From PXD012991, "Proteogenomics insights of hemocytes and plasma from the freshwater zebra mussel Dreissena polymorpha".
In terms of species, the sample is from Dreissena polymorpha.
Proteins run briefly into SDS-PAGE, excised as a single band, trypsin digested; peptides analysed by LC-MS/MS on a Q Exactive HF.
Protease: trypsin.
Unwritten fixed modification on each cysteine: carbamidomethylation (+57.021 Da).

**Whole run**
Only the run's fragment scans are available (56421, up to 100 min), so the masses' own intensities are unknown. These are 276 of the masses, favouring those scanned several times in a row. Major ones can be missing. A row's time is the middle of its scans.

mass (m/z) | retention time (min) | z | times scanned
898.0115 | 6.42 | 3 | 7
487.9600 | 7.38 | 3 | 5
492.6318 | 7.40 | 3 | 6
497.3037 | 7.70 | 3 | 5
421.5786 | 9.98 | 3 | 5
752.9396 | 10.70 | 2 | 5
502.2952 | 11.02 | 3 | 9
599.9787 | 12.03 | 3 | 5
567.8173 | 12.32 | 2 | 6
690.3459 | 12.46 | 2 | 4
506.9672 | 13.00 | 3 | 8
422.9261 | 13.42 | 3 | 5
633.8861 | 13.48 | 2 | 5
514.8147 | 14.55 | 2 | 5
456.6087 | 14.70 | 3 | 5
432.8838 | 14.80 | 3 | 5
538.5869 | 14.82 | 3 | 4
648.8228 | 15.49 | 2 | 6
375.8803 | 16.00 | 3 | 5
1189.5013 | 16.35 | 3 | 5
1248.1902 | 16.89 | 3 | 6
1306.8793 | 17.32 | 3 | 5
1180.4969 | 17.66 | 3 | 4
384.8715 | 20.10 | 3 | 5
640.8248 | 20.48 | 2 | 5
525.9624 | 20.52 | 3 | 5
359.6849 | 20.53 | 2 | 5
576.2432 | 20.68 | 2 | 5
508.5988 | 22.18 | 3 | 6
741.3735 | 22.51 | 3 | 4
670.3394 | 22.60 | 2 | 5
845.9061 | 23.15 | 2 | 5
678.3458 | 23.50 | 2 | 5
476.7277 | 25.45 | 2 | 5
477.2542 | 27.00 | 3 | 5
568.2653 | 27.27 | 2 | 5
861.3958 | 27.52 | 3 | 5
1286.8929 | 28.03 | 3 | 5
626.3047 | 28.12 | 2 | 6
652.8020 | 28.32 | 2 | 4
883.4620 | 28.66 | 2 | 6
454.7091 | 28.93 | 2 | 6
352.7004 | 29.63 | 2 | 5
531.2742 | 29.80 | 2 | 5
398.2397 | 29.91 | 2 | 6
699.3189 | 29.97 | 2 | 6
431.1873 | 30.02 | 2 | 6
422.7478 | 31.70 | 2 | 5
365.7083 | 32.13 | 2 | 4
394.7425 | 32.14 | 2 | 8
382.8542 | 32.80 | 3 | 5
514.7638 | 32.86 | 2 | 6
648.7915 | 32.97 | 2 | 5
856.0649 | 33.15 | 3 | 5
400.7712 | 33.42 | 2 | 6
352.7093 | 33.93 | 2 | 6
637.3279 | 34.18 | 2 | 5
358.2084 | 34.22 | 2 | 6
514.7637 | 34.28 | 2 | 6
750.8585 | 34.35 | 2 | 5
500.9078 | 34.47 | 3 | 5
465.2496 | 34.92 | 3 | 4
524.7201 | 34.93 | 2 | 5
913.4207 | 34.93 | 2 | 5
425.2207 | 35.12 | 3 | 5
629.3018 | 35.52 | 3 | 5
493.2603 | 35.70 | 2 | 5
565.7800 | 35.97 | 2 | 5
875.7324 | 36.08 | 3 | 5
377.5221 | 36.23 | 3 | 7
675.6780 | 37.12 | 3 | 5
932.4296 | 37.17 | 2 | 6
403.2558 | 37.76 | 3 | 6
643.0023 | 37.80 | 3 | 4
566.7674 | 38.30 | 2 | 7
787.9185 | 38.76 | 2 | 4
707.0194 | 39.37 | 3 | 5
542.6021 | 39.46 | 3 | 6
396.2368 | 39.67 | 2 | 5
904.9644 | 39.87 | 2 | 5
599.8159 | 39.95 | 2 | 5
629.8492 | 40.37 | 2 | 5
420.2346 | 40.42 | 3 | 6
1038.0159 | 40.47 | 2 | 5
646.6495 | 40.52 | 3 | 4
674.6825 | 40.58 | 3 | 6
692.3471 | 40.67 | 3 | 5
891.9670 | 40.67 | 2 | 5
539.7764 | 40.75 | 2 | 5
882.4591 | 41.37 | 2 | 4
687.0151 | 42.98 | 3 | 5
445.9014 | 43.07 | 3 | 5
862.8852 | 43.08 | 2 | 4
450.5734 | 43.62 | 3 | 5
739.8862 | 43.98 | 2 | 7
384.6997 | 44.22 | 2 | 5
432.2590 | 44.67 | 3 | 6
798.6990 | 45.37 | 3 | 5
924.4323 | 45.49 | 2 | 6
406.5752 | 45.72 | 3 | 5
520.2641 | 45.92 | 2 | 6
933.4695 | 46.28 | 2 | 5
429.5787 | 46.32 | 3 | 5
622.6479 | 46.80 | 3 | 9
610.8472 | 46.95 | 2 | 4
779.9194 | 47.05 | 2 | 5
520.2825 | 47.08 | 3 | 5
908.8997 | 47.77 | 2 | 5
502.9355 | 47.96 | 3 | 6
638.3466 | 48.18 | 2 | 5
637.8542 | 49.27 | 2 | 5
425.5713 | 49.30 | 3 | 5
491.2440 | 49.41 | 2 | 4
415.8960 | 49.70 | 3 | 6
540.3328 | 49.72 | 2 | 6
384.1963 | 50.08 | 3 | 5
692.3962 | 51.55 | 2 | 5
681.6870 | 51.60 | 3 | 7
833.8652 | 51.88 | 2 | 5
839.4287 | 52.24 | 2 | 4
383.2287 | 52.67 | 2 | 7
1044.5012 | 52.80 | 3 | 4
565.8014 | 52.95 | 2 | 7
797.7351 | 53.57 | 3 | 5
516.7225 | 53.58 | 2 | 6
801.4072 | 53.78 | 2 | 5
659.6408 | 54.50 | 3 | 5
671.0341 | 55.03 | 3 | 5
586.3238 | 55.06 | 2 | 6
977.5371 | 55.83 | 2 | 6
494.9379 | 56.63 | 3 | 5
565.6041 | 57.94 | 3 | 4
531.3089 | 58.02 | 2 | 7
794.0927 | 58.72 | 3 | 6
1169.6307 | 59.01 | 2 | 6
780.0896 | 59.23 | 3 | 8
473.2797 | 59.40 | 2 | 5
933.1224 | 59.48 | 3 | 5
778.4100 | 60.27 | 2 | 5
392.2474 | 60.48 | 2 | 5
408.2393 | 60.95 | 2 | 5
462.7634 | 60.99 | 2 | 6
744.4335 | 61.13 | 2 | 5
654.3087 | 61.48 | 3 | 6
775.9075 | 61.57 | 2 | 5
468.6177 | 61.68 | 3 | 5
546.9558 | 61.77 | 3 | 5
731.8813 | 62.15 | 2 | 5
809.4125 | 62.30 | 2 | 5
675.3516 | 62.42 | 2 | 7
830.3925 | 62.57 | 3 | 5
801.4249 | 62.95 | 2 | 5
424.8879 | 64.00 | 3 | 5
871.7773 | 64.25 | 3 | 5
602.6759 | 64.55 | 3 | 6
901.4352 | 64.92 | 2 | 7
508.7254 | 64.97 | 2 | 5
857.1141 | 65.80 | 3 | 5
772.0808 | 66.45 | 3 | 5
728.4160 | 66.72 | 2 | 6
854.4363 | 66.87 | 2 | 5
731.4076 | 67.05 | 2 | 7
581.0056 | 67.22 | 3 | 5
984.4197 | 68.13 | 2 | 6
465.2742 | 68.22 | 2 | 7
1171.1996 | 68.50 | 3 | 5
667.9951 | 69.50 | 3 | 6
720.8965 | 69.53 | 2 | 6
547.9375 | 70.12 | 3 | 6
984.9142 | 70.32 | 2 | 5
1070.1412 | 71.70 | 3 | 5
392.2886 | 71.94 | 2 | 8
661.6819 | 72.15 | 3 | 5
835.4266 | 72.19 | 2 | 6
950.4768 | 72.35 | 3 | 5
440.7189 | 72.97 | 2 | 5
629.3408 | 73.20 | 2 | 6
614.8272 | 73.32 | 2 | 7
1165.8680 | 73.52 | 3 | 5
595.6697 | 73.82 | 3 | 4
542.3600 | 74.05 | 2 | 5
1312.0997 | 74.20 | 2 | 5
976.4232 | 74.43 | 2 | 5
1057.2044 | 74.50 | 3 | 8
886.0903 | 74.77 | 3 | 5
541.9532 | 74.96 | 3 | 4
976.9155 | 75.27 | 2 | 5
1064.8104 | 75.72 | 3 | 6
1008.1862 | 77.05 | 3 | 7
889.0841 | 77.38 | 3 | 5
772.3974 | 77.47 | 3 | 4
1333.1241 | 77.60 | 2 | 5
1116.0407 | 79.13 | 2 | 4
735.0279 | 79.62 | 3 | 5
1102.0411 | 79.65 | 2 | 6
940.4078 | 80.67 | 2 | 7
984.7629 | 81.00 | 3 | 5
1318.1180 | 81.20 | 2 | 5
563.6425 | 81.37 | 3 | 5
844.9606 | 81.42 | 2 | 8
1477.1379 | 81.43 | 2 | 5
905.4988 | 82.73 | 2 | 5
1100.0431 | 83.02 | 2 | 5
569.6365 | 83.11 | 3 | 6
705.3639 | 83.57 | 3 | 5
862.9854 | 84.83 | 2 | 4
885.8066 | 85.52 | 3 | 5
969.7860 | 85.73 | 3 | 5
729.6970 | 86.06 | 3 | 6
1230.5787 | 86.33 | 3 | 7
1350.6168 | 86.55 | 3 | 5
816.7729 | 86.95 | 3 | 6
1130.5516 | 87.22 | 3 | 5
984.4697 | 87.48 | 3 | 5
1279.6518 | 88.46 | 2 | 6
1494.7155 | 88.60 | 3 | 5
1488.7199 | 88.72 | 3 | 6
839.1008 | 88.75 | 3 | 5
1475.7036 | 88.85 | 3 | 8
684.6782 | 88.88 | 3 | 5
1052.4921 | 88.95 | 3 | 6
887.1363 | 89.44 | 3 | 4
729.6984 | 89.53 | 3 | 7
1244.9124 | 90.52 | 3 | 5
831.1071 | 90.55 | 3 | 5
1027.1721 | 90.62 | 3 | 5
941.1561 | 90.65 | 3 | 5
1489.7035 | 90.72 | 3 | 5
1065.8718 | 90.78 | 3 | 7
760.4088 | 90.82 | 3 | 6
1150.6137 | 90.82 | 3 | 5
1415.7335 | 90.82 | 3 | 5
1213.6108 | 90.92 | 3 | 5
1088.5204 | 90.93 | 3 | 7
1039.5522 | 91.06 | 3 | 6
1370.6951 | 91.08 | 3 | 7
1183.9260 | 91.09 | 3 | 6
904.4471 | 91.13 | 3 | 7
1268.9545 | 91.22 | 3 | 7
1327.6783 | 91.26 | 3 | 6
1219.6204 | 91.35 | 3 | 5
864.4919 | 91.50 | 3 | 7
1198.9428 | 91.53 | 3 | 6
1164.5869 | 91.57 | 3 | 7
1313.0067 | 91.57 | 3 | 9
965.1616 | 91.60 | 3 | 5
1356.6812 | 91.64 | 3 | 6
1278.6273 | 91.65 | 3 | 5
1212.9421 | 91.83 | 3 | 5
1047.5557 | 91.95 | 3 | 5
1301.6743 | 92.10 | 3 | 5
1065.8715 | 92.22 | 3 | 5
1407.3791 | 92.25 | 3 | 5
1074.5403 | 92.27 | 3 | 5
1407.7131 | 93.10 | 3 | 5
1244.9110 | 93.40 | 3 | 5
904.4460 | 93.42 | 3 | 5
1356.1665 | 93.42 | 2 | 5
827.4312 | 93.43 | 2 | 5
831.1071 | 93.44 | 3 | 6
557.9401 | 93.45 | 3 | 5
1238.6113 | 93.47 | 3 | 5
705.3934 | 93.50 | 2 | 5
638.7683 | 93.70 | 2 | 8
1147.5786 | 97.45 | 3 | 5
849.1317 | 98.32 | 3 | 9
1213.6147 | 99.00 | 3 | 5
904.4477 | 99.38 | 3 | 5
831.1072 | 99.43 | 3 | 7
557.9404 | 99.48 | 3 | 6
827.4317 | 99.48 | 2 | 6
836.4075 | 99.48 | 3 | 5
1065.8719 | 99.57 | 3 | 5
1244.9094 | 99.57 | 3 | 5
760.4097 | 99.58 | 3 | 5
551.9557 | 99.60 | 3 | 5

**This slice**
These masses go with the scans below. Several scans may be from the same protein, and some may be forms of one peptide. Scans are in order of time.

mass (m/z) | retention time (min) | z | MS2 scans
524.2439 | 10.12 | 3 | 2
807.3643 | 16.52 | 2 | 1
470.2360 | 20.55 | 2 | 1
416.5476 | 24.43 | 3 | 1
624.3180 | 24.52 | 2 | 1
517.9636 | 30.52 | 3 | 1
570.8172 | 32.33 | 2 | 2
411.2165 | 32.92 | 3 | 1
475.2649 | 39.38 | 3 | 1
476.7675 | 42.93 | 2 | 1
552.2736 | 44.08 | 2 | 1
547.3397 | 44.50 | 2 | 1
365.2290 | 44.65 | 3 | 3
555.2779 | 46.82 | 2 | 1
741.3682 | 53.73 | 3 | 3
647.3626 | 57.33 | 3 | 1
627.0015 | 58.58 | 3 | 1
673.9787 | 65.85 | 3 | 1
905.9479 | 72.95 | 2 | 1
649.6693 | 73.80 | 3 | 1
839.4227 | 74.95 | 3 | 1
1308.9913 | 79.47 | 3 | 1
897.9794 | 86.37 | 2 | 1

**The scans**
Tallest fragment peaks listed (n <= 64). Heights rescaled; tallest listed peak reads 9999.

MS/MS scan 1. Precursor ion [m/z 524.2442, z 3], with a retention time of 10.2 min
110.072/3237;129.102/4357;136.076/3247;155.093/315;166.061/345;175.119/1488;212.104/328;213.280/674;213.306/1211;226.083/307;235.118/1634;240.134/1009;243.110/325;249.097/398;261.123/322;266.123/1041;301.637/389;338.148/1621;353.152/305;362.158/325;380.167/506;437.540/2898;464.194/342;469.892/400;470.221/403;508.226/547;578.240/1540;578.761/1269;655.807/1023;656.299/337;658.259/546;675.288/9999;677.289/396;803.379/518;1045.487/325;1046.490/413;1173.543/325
Peak annotations: 175.119 y1 +R | 464.194 y3 +CE | 578.240 y4 +N | 675.288 y5 +P | 338.148 y5^2 | 803.379 y6 +K | 1045.487 y8 +NQ | 1173.543 y9 +Q | 655.807 y10^2 +H | 437.540 y10^3 | 469.892 y11^3 +P | 261.123 b2 +YP | 658.259 y5-NH3 | 578.761 y9-NH3^2 | 243.110 b2-H2O | 380.167 b3-H2O | 508.226 b4-H2O | 212.104 int(PN) | 235.118 int(PH) | 266.123 int(HQ) | 110.072 imm. H | 136.076 imm. Y | 1046.490 y8 iso1
Top hit: YPHQNQKPNCER, probability 0.99

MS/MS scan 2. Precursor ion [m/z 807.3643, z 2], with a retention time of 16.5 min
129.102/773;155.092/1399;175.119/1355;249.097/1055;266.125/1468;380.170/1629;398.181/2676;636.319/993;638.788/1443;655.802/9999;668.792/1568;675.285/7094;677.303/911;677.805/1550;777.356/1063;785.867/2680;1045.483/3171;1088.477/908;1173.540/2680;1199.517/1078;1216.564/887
Peak annotations: 175.119 y1 +R | 675.285 y5 | 1088.477 y8 +NQK[+43.0058] | 677.303 y10^2 +HQ | 398.181 b3 +YPH | 1199.517 y9-NH3 | 668.792 y10-NH3^2 | 380.170 b3-H2O
Top hit: YPHQNQK[+43.0058]PNCER, probability 0.35

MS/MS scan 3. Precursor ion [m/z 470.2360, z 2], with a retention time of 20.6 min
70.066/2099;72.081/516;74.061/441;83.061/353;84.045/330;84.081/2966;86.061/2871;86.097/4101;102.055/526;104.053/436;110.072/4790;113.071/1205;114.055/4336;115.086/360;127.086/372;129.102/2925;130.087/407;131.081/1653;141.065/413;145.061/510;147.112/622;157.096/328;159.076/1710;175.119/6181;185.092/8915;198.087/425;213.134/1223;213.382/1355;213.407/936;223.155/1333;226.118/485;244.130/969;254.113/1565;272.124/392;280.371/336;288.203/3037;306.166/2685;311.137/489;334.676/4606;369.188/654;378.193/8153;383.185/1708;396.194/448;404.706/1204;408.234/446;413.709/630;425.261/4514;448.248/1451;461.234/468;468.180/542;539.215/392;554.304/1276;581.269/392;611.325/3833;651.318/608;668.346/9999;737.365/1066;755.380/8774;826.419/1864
Peak annotations: 175.119 y1 +R | 288.203 y2 +L | 425.261 y3 +H | 554.304 y4 +E | 611.325 y5 +G | 306.166 y5^2 | 668.346 y6 +G | 334.676 y6^2 | 755.380 y7 +S | 378.193 y7^2 | 826.419 y8 +A | 413.709 y8^2 | 114.055 b1 +[+42.0106]-A | 185.092 b2 +A | 272.124 b3 +S | 408.234 y3-NH3 | 651.318 y6-NH3 | 737.365 y7-H2O | 369.188 y7-H2O^2 | 404.706 y8-H2O^2 | 254.113 b3-H2O | 311.137 b4-H2O | 86.061 a1 | 157.096 a2 | 244.130 a3 | 461.234 precursor-H2O^2 | 131.081 int(AS-CO) | 141.065 int(AS-H2O) | 145.061 int(SG) | 159.076 int(AS) | 84.045 imm. E-H2O | 86.097 imm. L/I | 102.055 imm. E | 110.072 imm. H
Top hit: [+42.0106]-AASGGEHLR, probability 0.99

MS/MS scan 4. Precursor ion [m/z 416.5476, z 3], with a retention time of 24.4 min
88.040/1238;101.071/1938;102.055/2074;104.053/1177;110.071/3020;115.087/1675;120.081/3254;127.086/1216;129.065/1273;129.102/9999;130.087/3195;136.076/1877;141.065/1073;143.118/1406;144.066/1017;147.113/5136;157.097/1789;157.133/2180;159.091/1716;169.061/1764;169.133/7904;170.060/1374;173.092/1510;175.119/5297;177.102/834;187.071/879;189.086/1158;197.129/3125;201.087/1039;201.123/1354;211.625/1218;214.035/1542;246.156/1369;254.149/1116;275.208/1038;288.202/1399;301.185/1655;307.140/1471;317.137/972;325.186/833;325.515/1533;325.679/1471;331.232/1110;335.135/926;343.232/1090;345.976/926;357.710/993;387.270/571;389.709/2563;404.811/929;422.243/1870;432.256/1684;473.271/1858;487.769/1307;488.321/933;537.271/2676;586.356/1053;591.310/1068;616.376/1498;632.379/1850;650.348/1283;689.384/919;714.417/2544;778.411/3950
Peak annotations: 147.113 y1 +K | 275.208 y2 +K | 422.243 y3 +M[+15.9949] | 211.625 y3^2 | 537.271 y4 +D | 650.348 y5 +I | 325.679 y5^2 | 778.411 y7 +GA | 389.709 y7^2 | 487.769 y9^2 +PV | 325.515 y9^3 | 187.071 b2 +EG | 129.102 y1-H2O | 130.087 y1-NH3 | 473.271 y4-CH4SO | 586.356 y5-CH4SO | 714.417 y7-CH4SO | 357.710 y7-CH4SO^2 | 169.061 b2-H2O | 102.055 a1 | 254.149 int(PVG) | 325.186 int(PVGA) | 88.040 imm. D | 104.053 imm. M
Top hit: EGSPVGAIDM[+15.9949]KK, probability 0.99

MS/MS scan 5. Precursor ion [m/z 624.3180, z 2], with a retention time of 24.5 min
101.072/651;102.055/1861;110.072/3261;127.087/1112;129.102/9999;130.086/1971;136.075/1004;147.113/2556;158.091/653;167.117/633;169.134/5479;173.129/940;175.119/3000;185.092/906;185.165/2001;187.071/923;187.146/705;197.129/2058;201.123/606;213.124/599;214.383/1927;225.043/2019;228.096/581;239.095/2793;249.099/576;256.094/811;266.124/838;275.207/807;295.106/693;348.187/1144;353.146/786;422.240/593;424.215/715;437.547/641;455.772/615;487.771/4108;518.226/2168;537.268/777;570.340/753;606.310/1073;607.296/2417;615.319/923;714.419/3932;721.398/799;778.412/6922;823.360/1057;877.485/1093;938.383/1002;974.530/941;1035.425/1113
Same neutral mass as scan 4, at another charge and at about the same time. The peaks in common include that scan's b2, y1, y2, y3, y4, y7 and y9^2.
Peak annotations: 147.113 y1 +K | 275.207 y2 +K | 422.240 y3 +M[+15.9949] | 537.268 y4 +D | 721.398 y6 +AI | 778.412 y7 +G | 877.485 y8 +V | 974.530 y9 +P | 487.771 y9^2 | 187.071 b2 +EG | 129.102 y1-H2O | 130.086 y1-NH3 | 455.772 y9-CH4SO^2 | 256.094 b3-H2O | 353.146 b4-H2O | 102.055 a1 | 615.319 precursor-H2O^2
Top hit: EGSPVGAIDM[+15.9949]KK, probability 0.99

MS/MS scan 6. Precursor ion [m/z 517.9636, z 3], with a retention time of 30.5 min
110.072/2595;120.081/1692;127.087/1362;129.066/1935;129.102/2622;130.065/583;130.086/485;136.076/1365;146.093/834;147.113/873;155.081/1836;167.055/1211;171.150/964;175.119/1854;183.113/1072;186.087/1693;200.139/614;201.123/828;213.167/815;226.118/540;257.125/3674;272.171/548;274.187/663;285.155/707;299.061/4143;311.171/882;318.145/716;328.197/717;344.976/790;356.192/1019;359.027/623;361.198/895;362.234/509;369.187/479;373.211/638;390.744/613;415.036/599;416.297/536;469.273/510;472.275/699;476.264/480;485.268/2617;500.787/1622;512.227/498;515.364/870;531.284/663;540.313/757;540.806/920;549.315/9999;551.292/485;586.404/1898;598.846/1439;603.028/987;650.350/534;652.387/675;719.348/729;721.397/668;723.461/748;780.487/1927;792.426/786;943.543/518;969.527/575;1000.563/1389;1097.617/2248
Peak annotations: 147.113 y1 +K | 416.297 y3 +LR | 515.364 y4 +V | 586.404 y5 +A | 723.461 y6 +H | 362.234 y6^2 | 780.487 y7 +G | 390.744 y7^2 | 943.543 y8 +Y | 472.275 y8^2 | 1000.563 y9 +G | 500.787 y9^2 | 1097.617 y10 +P | 549.315 y10^2 | 598.846 y11^2 +V | 129.066 b2 +AG | 257.125 b3 +Q | 356.192 b4 +V | 129.102 y1-H2O | 130.086 y1-NH3 | 200.139 y3-NH3^2 | 540.806 y10-NH3^2 | 328.197 a4 | 127.087 int(PG-CO) | 155.081 int(PG) | 186.087 int(GQ) | 285.155 int(GQV) | 318.145 int(PGY) | 512.227 int(PGYGH) | 110.072 imm. H | 136.076 imm. Y
Top hit: AGQVVPGYGHAVLRK, probability 0.99

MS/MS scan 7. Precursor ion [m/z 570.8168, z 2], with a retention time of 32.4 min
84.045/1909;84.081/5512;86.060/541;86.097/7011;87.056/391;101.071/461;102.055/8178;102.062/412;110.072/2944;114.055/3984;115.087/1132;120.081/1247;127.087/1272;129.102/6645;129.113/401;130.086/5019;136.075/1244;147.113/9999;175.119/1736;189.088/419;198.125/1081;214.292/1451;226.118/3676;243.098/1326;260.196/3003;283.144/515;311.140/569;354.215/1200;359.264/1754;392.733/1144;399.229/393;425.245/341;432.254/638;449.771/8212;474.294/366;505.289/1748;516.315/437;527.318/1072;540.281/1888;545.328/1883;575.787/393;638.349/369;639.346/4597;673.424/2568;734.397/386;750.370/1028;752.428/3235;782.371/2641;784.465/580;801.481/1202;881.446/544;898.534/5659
Peak annotations: 147.113 y1 +K | 260.196 y2 +I | 359.264 y3 +V | 474.294 y4 +D | 545.328 y5 +A | 673.424 y6 +K | 801.481 y7 +Q | 898.534 y8 +P | 449.771 y8^2 | 114.055 b1 +[+42.0106]-A | 243.098 b2 +E | 782.371 b7 | 129.102 y1-H2O | 130.086 y1-NH3 | 527.318 y5-H2O | 392.733 y7-NH3^2 | 505.289 y9-H2O^2 | 86.060 a1 | 198.125 int(PQ-CO) | 226.118 int(PQ) | 354.215 int(PQK) | 540.281 int(PQKAD) | 639.346 int(PQKADV) | 84.045 imm. E-H2O | 84.081 imm. K-NH3 | 86.097 imm. L/I | 101.071 imm. Q | 102.055 imm. E
Top hit: [+42.0106]-AEPQKADVIK, probability 0.99

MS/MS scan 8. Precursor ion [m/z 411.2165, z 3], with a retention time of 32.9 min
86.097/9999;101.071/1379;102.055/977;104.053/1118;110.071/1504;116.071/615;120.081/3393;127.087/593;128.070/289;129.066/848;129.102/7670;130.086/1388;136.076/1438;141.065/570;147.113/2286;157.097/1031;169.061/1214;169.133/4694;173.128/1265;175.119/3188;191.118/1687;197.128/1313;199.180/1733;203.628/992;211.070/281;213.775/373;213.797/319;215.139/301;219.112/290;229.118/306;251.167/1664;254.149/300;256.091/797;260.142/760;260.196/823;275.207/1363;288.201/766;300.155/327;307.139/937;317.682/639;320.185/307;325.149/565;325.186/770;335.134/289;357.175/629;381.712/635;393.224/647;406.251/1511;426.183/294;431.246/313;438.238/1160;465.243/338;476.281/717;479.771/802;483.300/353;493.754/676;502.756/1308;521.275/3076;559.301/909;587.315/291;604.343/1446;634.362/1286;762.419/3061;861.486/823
Compared with scan 4, this peptide measures about 15.99 Da lighter. Shared peaks include that scan's y1 and y2. Shifted by that mass, divided by the ion's charge: scan 4's y3 to 406.251, y3^2 to 203.628, y4 to 521.275, y5 to 634.362, y5^2 to 317.682.
Peak annotations: 147.113 y1 +K | 275.207 y2 +K | 406.251 y3 +M | 203.628 y3^2 | 521.275 y4 +D | 634.362 y5 +I | 317.682 y5^2 | 762.419 y7 +GA | 381.712 y7^2 | 861.486 y8 +V | 431.246 y8^2 | 479.771 y9^2 +P | 320.185 y9^3 | 129.102 y1-H2O | 130.086 y1-NH3 | 169.061 b2-H2O | 256.091 b3-H2O | 102.055 a1 | 254.149 int(PVG) | 300.155 int(AID) | 325.186 int(PVGA) | 357.175 int(GAID) | 86.097 imm. L/I | 104.053 imm. M
Top hit: EGSPVGAIDMKK, probability 0.99

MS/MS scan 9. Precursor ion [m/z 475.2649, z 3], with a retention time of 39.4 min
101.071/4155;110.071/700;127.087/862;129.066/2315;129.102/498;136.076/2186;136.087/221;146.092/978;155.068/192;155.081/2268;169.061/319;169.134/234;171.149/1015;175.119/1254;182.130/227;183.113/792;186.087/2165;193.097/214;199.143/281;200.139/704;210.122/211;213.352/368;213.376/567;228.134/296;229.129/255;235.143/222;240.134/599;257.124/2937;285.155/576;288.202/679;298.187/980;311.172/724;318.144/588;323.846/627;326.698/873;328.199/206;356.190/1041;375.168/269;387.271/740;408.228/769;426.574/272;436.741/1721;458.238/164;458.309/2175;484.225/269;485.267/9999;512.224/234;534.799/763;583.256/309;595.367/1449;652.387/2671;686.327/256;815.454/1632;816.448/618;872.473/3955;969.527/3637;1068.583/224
Compared with scan 6, the neutral mass is about 128.10 Da lighter. Recurring here: scan 6's b2, b3 and b4. Moved by the same mass, divided by the ion's charge: scan 6's y3 to 288.202 (y2 here), y4 to 387.271 (y3 here), y5 to 458.309 (y4 here), y6 to 595.367 (y5 here), y6^2 to 298.187 (y5^2 here).
Peak annotations: 175.119 y1 +R | 288.202 y2 +L | 387.271 y3 +V | 458.309 y4 +A | 595.367 y5 +H | 298.187 y5^2 | 652.387 y6 +G | 326.698 y6^2 | 815.454 y7 +Y | 408.228 y7^2 | 872.473 y8 +G | 436.741 y8^2 | 969.527 y9 +P | 485.267 y9^2 | 534.799 y10^2 +V | 129.066 b2 +AG | 257.124 b3 +Q | 356.190 b4 +V | 101.071 a2 | 229.129 a3 | 328.199 a4 | 127.087 int(PG-CO) | 155.081 int(PG) | 171.149 int(VV-CO) | 186.087 int(GQ) | 199.143 int(VV) | 200.139 int(QV-CO) | 228.134 int(QV) | 285.155 int(GQV) | 318.144 int(PGY) | 375.168 int(PGYG) | 512.224 int(PGYGH) | 110.071 imm. H | 136.076 imm. Y
Top hit: AGQVVPGYGHAVLR, probability 0.99

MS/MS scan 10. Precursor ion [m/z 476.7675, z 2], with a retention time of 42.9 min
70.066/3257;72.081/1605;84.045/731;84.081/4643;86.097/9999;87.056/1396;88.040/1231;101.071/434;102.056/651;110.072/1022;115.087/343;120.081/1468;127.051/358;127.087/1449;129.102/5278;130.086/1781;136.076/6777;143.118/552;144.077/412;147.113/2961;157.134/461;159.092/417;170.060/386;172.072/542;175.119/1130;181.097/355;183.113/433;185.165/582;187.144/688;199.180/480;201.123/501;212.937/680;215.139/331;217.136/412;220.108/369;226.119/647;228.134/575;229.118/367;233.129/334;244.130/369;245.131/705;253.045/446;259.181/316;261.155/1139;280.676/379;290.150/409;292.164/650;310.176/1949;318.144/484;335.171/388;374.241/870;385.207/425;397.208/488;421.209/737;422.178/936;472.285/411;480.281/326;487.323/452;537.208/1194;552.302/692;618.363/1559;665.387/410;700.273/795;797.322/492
Peak annotations: 147.113 y1 +K | 261.155 y2 +N | 374.241 y3 +L | 487.323 y4 +I | 618.363 y5 +M | 335.171 b2 +YK[+43.0058] | 290.150 b4^2 +MI | 129.102 y1-H2O | 130.086 y1-NH3 | 244.130 y2-NH3 | 318.144 b2-NH3 | 84.081 imm. K-NH3 | 86.097 imm. L/I | 87.056 imm. N | 136.076 imm. Y
Top hit: YK[+43.0058]MILNK, probability 0.75; alternatively [+43.0058]-YKMILNK, probability 0.15
The site of the modification is ambiguous.

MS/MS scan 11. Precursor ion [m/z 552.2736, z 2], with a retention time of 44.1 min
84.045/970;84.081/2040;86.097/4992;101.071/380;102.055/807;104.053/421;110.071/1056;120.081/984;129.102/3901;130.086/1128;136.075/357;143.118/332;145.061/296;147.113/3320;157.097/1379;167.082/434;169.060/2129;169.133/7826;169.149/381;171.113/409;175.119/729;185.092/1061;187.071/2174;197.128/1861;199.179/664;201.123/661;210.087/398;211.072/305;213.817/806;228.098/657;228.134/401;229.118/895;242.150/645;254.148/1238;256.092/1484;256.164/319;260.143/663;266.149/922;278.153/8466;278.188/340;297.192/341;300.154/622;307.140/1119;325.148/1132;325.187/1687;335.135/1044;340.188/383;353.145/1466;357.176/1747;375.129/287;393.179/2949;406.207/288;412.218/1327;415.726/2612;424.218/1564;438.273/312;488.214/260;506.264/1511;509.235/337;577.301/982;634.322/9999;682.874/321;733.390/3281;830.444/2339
Relative to scan 8, this peptide measures about 128.10 Da lighter. The peaks in common include that scan's y1. Moved by the same mass: that scan's y3 to 278.153 (y2 here), y4 to 393.179 (y3 here), y5 to 506.264 (y4 here), y7 to 634.322 (y6 here), y8 to 733.390 (y7 here).
Peak annotations: 147.113 y1 +K | 278.153 y2 +M | 393.179 y3 +D | 506.264 y4 +I | 577.301 y5 +A | 634.322 y6 +G | 733.390 y7 +V | 830.444 y8 +P | 415.726 y8^2 | 187.071 b2 +EG | 129.102 y1-H2O | 130.086 y1-NH3 | 260.143 y2-H2O | 169.060 b2-H2O | 256.092 b3-H2O | 353.145 b4-H2O | 509.235 b6-H2O | 102.055 a1 | 145.061 int(GS) | 157.097 int(VG) | 167.082 int(SP-H2O) | 169.133 int(PV-CO) | 185.092 int(SP) | 197.128 int(PV) | 201.123 int(ID-CO) | 228.134 int(VGA) | 229.118 int(ID) | 242.150 int(GAI) | 254.148 int(PVG) | 300.154 int(AID) | 325.187 int(PVGA) | 357.176 int(GAID) | 438.273 int(PVGAI) | 84.045 imm. E-H2O | 84.081 imm. K-NH3 | 86.097 imm. L/I | 104.053 imm. M
Top hit: EGSPVGAIDMK, probability 0.99

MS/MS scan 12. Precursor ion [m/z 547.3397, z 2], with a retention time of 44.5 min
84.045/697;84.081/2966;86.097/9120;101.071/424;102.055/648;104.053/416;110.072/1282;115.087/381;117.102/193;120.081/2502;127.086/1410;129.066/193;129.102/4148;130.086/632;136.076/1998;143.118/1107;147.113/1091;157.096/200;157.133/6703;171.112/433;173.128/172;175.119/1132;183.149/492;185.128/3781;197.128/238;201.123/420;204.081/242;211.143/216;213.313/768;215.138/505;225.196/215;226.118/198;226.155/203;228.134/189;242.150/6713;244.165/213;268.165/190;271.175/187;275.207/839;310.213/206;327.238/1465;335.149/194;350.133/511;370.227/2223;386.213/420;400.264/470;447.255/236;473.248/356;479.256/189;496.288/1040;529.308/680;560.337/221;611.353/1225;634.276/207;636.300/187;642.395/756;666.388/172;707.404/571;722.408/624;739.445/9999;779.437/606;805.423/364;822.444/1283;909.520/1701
Peak annotations: 147.113 y1 +K | 244.165 y2 +P | 400.264 y3 +R | 529.308 y4 +E | 642.395 y5 +L | 739.445 y6 +P | 370.227 y6^2 | 185.128 b2 +AL | 242.150 b3 +G | 129.102 y1-H2O | 130.086 y1-NH3 | 226.155 y2-H2O | 157.133 a2 | 143.118 int(LG-CO) | 171.112 int(LG) | 183.149 int(LP-CO) | 211.143 int(LP) | 268.165 int(GLP) | 496.288 int(PLER) | 84.045 imm. E-H2O | 84.081 imm. K-NH3 | 86.097 imm. L/I | 102.055 imm. E
Top hit: ALGLPLERPK, probability 0.99

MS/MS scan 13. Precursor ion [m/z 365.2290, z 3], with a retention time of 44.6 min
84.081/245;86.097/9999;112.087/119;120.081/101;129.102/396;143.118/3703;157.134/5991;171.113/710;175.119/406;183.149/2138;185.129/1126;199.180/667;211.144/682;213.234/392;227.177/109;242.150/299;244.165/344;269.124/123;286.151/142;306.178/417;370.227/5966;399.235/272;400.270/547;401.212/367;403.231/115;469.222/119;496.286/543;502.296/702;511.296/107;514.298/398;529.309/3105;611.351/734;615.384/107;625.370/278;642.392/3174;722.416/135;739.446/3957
Same neutral mass as scan 12, in a different charge state and at about the same time. Recurring here: scan 12's b2, b3, y2, y3, y4, y5, y6 and y6^2.
Peak annotations: 244.165 y2 +PK | 400.270 y3 +R | 529.309 y4 +E | 642.392 y5 +L | 739.446 y6 +P | 370.227 y6^2 | 185.129 b2 +AL | 242.150 b3 +G | 129.102 y1-H2O | 511.296 y4-H2O | 625.370 y5-NH3 | 722.416 y6-NH3 | 157.134 a2 | 143.118 int(LG-CO) | 171.113 int(LG) | 183.149 int(LP-CO) | 211.144 int(LP) | 286.151 int(ER) | 399.235 int(LER) | 496.286 int(PLER) | 84.081 imm. K-NH3 | 86.097 imm. L/I | 112.087 imm. R-NH3
Top hit: ALGLPLERPK, probability 0.99

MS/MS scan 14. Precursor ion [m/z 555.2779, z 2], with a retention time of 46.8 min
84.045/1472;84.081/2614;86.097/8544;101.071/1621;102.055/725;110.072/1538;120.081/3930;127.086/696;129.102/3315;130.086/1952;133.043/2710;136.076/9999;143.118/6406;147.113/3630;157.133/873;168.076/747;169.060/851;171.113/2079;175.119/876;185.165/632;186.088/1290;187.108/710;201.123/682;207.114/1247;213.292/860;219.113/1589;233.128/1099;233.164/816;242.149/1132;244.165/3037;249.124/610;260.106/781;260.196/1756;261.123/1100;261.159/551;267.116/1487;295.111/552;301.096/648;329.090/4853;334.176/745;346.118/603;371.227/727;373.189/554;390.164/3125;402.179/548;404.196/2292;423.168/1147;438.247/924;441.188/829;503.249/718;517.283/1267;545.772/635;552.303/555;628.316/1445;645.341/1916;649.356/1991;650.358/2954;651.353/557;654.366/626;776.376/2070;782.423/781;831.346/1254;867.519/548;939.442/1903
Peak annotations: 147.113 y1 +K | 244.165 y2 +P | 404.196 y3 +C | 517.283 y4 +L | 645.341 y5 +Q | 776.376 y6 +M | 939.442 y7 +Y | 171.113 b2 +AV | 334.176 b3 +Y | 129.102 y1-H2O | 130.086 y1-NH3 | 628.316 y5-NH3 | 143.118 a2 | 242.149 int(QL) | 260.106 int(MQ) | 267.116 int(YM-CO) | 295.111 int(YM) | 373.189 int(MQL) | 402.179 int(QLC) | 423.168 int(YMQ) | 84.045 imm. Q-NH3 | 84.081 imm. K-NH3 | 86.097 imm. L/I | 101.071 imm. Q | 133.043 imm. C(cam) | 136.076 imm. Y
Top hit: AVYMQLCPK, probability 0.99

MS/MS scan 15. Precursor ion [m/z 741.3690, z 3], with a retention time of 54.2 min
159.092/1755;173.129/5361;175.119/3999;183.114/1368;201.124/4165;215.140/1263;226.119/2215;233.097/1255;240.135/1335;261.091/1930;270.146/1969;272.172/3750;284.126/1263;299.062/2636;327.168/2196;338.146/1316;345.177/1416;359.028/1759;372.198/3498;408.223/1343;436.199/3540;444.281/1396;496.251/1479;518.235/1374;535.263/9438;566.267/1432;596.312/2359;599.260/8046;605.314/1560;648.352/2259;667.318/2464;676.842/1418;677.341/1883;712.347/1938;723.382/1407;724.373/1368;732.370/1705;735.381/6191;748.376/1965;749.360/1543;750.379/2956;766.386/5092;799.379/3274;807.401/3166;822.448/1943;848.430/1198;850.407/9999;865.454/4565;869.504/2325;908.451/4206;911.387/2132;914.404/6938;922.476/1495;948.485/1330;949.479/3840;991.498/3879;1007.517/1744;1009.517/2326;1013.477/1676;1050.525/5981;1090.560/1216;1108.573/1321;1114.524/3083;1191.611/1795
Peak annotations: 175.119 y1 +R | 436.199 y4 +GGM[+15.9949] | 599.260 y5 +Y | 712.347 y6 +I | 799.379 y7 +S | 914.404 y8 +D | 1013.477 y9 +V | 1114.524 y10 +T | 338.146 b3 +AEH | 566.267 b5 +GK[+43.0058] | 667.318 b6 +T | 766.386 b7 +V | 865.454 b8 +V | 922.476 b9 +G | 1009.517 b10 +S | 1108.573 b11 +V | 605.314 b12^2 +T | 372.198 y4-CH4SO | 535.263 y5-CH4SO | 648.352 y6-CH4SO | 735.381 y7-CH4SO | 850.407 y8-CH4SO | 949.479 y9-CH4SO | 1050.525 y10-CH4SO | 748.376 b7-H2O | 749.360 b7-NH3 | 848.430 b8-NH3 | 991.498 b10-H2O | 496.251 b10-H2O^2 | 1090.560 b11-H2O | 1191.611 b12-H2O | 596.312 b12-H2O^2 | 345.177 int(GSVT)
Top hit: AEHGK[+43.0058]TVVGSVTVDSIYGGM[+15.9949]R, probability 0.90

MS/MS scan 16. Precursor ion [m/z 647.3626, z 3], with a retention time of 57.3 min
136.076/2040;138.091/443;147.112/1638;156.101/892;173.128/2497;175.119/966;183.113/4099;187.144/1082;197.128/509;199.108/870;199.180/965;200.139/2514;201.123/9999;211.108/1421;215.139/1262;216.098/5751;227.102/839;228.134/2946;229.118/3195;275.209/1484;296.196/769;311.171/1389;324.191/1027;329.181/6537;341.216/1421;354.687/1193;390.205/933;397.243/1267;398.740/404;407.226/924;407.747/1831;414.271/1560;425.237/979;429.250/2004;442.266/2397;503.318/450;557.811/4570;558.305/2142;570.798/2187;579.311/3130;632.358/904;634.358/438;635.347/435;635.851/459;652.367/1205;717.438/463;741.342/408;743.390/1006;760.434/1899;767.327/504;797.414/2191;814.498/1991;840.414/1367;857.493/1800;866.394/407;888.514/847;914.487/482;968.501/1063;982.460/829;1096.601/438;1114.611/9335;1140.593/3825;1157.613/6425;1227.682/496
Peak annotations: 147.112 y1 +K | 275.209 y2 +K | 503.318 y4 +EV | 632.358 y5 +E | 1157.613 y9 | 579.311 y9^2 | 635.851 y10^2 +I | 229.118 b2 +EV | 743.390 y6-NH3 | 914.487 y7-NH3 | 1140.593 y9-NH3 | 570.798 y9-NH3^2 | 211.108 b2-H2O | 324.191 b3-H2O | 425.237 b4-H2O | 652.367 b6-H2O | 201.123 a2 | 311.171 int(LTN-H2O) | 329.181 int(LTN) | 341.216 int(NLI) | 442.266 int(LTNL)
Top hit: EVLTNLIPEK[+43.0058]QEEVKK, probability 0.70

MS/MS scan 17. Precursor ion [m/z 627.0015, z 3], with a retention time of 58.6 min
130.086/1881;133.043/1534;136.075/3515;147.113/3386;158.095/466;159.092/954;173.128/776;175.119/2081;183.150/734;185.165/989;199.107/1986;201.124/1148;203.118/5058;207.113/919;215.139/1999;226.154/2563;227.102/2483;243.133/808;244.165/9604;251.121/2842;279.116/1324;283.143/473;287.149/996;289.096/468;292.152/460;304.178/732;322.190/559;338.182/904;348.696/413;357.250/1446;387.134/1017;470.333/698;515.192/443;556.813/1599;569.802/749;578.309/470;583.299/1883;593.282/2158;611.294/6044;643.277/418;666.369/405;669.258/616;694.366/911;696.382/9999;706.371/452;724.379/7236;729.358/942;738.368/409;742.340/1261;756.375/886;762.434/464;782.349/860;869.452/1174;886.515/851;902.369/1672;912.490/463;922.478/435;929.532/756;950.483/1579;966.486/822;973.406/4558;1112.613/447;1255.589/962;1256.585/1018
Peak annotations: 147.113 y1 +K | 244.165 y2 +P | 357.250 y3 +L | 470.333 y4 +L | 929.532 y7 +CQK[+43.0058] | 578.309 y9^2 +PE | 304.178 b2 +FR | 611.294 b5 +GYS | 724.379 b6 +I | 950.483 b8 +PE | 130.086 y1-NH3 | 226.154 y2-H2O | 912.490 y7-NH3 | 569.802 y9-NH3^2 | 287.149 b2-NH3 | 593.282 b5-H2O | 706.371 b6-H2O | 583.299 a5 | 696.382 a6 | 922.478 a8 | 387.134 int(PEC) | 515.192 int(PECQ) | 133.043 imm. C(cam) | 136.075 imm. Y
Top hit: FRGYSIPECQK[+43.0058]LLPK, probability 0.90

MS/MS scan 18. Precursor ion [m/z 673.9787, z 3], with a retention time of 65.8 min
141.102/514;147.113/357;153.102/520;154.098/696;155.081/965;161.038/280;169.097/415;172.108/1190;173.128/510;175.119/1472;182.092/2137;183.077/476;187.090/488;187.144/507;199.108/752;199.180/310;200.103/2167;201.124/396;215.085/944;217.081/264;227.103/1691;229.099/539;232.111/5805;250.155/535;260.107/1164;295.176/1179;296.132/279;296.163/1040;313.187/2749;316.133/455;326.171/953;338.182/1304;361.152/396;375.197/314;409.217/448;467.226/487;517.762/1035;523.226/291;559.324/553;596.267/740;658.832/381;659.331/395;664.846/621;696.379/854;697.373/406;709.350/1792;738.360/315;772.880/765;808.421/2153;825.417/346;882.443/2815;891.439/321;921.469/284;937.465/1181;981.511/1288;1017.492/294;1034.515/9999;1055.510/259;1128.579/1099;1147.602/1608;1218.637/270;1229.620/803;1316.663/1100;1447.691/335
Peak annotations: 175.119 y1 +R | 375.197 y3 +AE | 559.324 y5 +AL | 696.379 y6 +H | 825.417 y7 +E | 882.443 y8 +G | 981.511 y9 +V | 1128.579 y10 +F | 1229.620 y11 +T | 1316.663 y12 +S | 658.832 y12^2 | 1447.691 y13 +M | 772.880 y14^2 +P | 260.107 b2 +CV | 361.152 b3 +T | 232.111 a2 | 316.133 int(PMS) | 659.331 y12^2 iso1
Top hit: CVTDPMSTFVGEHALAER, probability 0.99
Another precursor seems to contribute: QALPEVLEEYR (2+), giving 200.103 b2 | 313.187 b3 | 338.182 y2 | 467.226 y3 | 596.267 y4 | 709.350 y5 | 808.421 y6 | 937.465 y7 | 1034.515 y8 | 1147.602 y9 | 1218.637 y10

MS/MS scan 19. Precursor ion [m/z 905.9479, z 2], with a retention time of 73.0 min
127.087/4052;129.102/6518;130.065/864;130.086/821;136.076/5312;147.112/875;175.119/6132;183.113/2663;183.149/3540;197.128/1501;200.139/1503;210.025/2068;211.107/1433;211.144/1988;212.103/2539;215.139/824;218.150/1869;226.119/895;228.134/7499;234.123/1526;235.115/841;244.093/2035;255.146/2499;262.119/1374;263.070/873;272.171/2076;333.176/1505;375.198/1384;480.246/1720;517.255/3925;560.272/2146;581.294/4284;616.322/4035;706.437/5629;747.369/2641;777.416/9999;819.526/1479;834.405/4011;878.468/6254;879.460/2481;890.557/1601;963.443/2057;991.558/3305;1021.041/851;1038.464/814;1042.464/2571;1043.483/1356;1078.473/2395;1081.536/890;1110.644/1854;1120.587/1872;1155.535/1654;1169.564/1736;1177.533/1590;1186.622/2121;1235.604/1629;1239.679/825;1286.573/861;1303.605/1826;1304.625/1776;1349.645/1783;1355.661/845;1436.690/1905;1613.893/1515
Peak annotations: 147.112 y1 +K | 218.150 y2 +A | 333.176 y3 +D | 480.246 y4 +F | 581.294 y5 +T | 777.416 y7 +PV | 878.468 y8 +T | 991.558 y9 +I | 1120.587 y10 +E | 1235.604 y11 +D | 1349.645 y12 +N | 1436.690 y13 +S | 228.134 b2 +LN | 375.198 b3 +F | 129.102 y1-H2O | 130.086 y1-NH3 | 211.107 b2-NH3 | 200.139 a2 | 560.272 int(PVTFD)
Top hit: LNFSNDEITPVTFDAK, probability 0.99

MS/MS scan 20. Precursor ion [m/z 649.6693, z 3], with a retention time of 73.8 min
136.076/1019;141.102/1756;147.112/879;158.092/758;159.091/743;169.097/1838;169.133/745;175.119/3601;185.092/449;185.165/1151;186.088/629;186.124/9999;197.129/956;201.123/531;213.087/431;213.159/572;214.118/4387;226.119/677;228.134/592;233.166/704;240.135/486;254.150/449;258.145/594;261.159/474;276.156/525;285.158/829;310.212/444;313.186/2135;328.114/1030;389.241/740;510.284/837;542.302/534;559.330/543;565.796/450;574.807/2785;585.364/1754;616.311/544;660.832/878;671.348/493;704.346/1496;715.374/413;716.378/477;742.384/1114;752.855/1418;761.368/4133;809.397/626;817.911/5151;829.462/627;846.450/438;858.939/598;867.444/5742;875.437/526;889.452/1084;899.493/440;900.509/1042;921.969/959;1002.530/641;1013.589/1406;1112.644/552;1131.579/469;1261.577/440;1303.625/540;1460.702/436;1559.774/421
Peak annotations: 175.119 y1 +R | 559.330 y4 +LRD | 510.284 y8^2 | 574.807 y9^2 +E | 660.832 y11^2 +GD | 704.346 y12^2 +S | 761.368 y13^2 +N | 817.911 y14^2 +L | 867.444 y15^2 +V | 214.118 b2 +NV | 313.186 b3 +V | 158.092 y1-NH3 | 542.302 y4-NH3 | 671.348 y5-NH3 | 742.384 y6-NH3 | 889.452 y7-NH3 | 1002.530 y8-NH3 | 1131.579 y9-NH3 | 565.796 y9-H2O^2 | 1303.625 y11-NH3 | 752.855 y13-NH3^2 | 809.397 y14-NH3^2 | 858.939 y15-NH3^2 | 186.124 a2 | 185.165 int(VL-CO) | 213.159 int(VL) | 228.134 int(LN) | 233.166 int(LF-CO) | 261.159 int(LF)
Top hit: NVVLNSGDELFAELRDR, probability 0.99

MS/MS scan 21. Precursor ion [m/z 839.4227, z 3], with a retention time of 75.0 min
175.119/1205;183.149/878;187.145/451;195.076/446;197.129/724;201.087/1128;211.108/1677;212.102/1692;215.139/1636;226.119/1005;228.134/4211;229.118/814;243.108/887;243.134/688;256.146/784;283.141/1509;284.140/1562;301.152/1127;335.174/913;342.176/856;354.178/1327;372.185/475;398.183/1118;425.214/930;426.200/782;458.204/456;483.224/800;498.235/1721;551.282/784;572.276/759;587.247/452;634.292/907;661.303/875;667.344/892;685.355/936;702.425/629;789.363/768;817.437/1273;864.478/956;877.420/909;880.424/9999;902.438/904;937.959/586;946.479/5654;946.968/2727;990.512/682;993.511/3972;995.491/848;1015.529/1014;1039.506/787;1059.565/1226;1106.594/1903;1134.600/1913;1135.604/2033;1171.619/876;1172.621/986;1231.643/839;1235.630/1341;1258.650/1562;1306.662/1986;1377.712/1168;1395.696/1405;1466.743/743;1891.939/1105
Peak annotations: 335.174 y3 +GMK | 498.235 y4 +Y | 661.303 y5 +Y | 789.363 y6 +Q | 902.438 y7 +L | 1015.529 y8 +L | 1171.619 y10 +GV | 1258.650 y11 +S | 1395.696 y12 +H | 1466.743 y13 +A | 1891.939 y17 | 946.479 y17^2 | 1039.506 y18^2 +W | 228.134 b2 +VQ | 342.176 b3 +N | 1377.712 y12-H2O | 937.959 y17-NH3^2 | 211.108 b2-NH3 | 398.183 int(NPW) | 426.200 int(PNVD) | 634.292 int(PNVDAH) | 1172.621 y10 iso1
Top hit: VQNPWPNVDAHSGVLLQYYGMK, probability 0.90

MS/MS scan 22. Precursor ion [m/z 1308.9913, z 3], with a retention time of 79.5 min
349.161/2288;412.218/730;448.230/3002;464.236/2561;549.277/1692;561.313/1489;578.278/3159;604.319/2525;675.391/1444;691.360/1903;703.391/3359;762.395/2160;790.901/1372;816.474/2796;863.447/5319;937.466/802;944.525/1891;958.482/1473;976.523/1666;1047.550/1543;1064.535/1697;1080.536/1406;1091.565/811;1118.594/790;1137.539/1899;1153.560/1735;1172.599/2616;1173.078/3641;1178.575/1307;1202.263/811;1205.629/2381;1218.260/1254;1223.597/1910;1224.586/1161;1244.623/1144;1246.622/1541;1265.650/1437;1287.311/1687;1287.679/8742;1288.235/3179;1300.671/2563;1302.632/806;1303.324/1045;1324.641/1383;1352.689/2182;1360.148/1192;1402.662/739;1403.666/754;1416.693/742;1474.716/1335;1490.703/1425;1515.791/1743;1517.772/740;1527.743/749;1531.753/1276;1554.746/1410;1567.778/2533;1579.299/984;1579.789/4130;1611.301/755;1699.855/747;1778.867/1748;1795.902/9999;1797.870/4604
Peak annotations: 464.236 y4 | 578.278 y5 +N | 691.360 y6 +L | 762.395 y7 +A | 863.447 y8 +T | 976.523 y9 +I | 1047.550 y10 +A | 1118.594 y11 +A | 1205.629 y12 +S | 1352.689 y13 +F | 1567.778 y15 +SQ | 1795.902 y17 +PM | 1173.078 y22^2 | 1246.622 y23^2 +F | 1490.703 y27^2 | 1554.746 y28^2 +Q | 1611.301 y29^2 +I | 1223.597 y33^3 | 604.319 b6 | 703.391 b7 +V | 816.474 b8 +I | 944.525 b9 +Q | 1091.565 b10 +M[+15.9949] | 1579.789 b14 | 1360.148 b24^2 | 1403.666 b25^2 +S | 1474.716 b27^2 +AA | 1778.867 y17-NH3 | 958.482 y18-NH3^2 | 1300.671 b12-H2O | 675.391 a7 | 1287.311 precursor-CH4SO^3 | 1302.632 precursor-H2O^3 | 349.161 int(PNH) | 448.230 int(PNHV) | 561.313 int(PNHVI)
Top hit: AAIPNHVIQM[+15.9949]LNNFPSN[+0.9840]LHPMSQFSAAITALNTESK isolated at M+1, probability 0.65; alternatively AAIPNHVIQM[+15.9949]LNNFPSNLHPMSQFSAAITALNTESK isolated at M+2, probability 0.15
A deamidated peptide is hard to tell from a heavier isotope of the unmodified one.

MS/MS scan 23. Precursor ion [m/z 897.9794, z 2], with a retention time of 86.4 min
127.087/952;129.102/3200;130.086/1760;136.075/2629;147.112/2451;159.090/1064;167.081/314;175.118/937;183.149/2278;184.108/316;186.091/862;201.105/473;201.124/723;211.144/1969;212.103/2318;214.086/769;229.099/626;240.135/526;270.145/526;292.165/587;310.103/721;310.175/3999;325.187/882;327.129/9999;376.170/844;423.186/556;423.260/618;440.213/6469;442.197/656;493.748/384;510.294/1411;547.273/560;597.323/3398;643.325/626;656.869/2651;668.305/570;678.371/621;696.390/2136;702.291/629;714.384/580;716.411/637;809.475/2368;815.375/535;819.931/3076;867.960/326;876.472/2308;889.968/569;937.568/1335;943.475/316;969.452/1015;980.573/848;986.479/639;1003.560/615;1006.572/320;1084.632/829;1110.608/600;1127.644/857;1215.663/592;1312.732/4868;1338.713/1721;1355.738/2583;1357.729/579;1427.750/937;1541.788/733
Peak annotations: 147.112 y1 +K | 310.175 y2 +Y | 423.260 y3 +L | 510.294 y4 +S | 597.323 y5 +S | 696.390 y6 +V | 809.475 y7 +L | 980.573 y8 +K[+43.0058] | 1127.644 y9 +F | 1355.738 y11 +PM | 678.371 y11^2 | 211.144 b2 +LP | 325.187 b3 +N | 440.213 b4 +D | 668.305 b6 +PM | 815.375 b7 +F | 986.479 b8 +K[+43.0058] | 129.102 y1-H2O | 130.086 y1-NH3 | 292.165 y2-H2O | 1110.608 y9-NH3 | 1338.713 y11-NH3 | 423.186 b4-NH3 | 969.452 b8-NH3 | 183.149 a2 | 184.108 int(PN-CO) | 201.105 int(PM-CO) | 201.124 int(SL) | 212.103 int(PN) | 229.099 int(PM) | 327.129 int(PND) | 376.170 int(PMF) | 547.273 int(PMFK[+43.0058]) | 702.291 int(PNDPMF) | 136.075 imm. Y
Top hit: LPNDPMFK[+43.0058]LVSSLYK, probability 0.90

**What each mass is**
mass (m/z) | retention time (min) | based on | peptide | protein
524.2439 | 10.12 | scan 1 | YPHQNQKPNCER | Uncharacterized protein (A0A9D4HFJ8)
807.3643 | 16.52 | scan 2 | YPHQNQK[+43.0058]PNCER (only a guess) | Uncharacterized protein (A0A9D4HFJ8), if the peptide is right
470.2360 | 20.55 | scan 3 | [+42.0106]-AASGGEHLR | Vacuolar protein sorting-associated protein 33A (A0A9D4MY64)
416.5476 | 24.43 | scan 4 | EGSPVGAIDM[+15.9949]KK | Citrate synthase (A0A9D4NHY0)
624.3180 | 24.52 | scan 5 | EGSPVGAIDM[+15.9949]KK | Citrate synthase (A0A9D4NHY0)
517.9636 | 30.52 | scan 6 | AGQVVPGYGHAVLRK | Citrate synthase (A0A9D4NHY0)
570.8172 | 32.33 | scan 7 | [+42.0106]-AEPQKADVIK | Uncharacterized protein (A0A9D4HFJ8)
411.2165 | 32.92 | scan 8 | EGSPVGAIDMKK | Citrate synthase (A0A9D4NHY0)
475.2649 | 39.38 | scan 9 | AGQVVPGYGHAVLR | Citrate synthase (A0A9D4NHY0)
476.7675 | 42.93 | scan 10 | YK[+43.0058]MILNK (site uncertain) | Uncharacterized protein (A0A9D4HFJ8)
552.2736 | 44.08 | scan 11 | EGSPVGAIDMK | Citrate synthase (A0A9D4NHY0)
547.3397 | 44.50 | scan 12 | ALGLPLERPK | Citrate synthase (A0A9D4NHY0)
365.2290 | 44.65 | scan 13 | ALGLPLERPK | Citrate synthase (A0A9D4NHY0)
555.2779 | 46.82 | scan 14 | AVYMQLCPK | Uncharacterized protein (A0A9D4HFJ8)
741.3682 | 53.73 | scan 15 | AEHGK[+43.0058]TVVGSVTVDSIYGGM[+15.9949]R | Citrate synthase (A0A9D4NHY0)
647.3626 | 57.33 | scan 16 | EVLTNLIPEK[+43.0058]QEEVKK (uncertain) | Citrate synthase (A0A9D4NHY0), if the peptide is right
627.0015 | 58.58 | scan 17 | FRGYSIPECQK[+43.0058]LLPK | Citrate synthase (A0A9D4NHY0)
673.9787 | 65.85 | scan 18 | CVTDPMSTFVGEHALAER | Actin (A0A9D4KXX3)
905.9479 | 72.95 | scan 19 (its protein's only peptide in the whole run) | LNFSNDEITPVTFDAK | non-specific serine/threonine protein kinase (A0A9D4KVX2) (rests on one peptide)
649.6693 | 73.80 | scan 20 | NVVLNSGDELFAELRDR | Vacuolar protein sorting-associated protein 33A (A0A9D4MY64)
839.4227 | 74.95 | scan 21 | VQNPWPNVDAHSGVLLQYYGMK | Citrate synthase (A0A9D4NHY0)
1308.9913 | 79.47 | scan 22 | AAIPNHVIQM[+15.9949]LNNFPSN[+0.9840]LHPMSQFSAAITALNTESK isolated at M+1 (uncertain) | Citrate synthase (A0A9D4NHY0), if the peptide is right
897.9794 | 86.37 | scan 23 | LPNDPMFK[+43.0058]LVSSLYK | Citrate synthase (A0A9D4NHY0)

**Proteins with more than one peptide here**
- Scans 1, 7, 10 and 14: 4 peptides of Uncharacterized protein (DPMN_060103, A0A9D4HFJ8). These scans cover residues 2-11, 38-44, 84-95 and 119-127 of its 148 residues. Scan 2 may belong here too.
- Scans 3 and 20: 2 peptides of Vacuolar protein sorting-associated protein 33A (DPMN_009494, A0A9D4MY64). These scans cover residues 2-10 and 290-306 of its 457 residues.
- Scans 4, 5, 6, 8, 9, 11, 12, 13, 15, 17, 21 and 23: 9 peptides of Citrate synthase (DPMN_018783, A0A9D4NHY0). These scans cover residues 52-72, 92-106, 224-235, 339-353, 369-383, 395-416 and 442-451 of its 467 residues. Scans 16 and 22 may belong here too.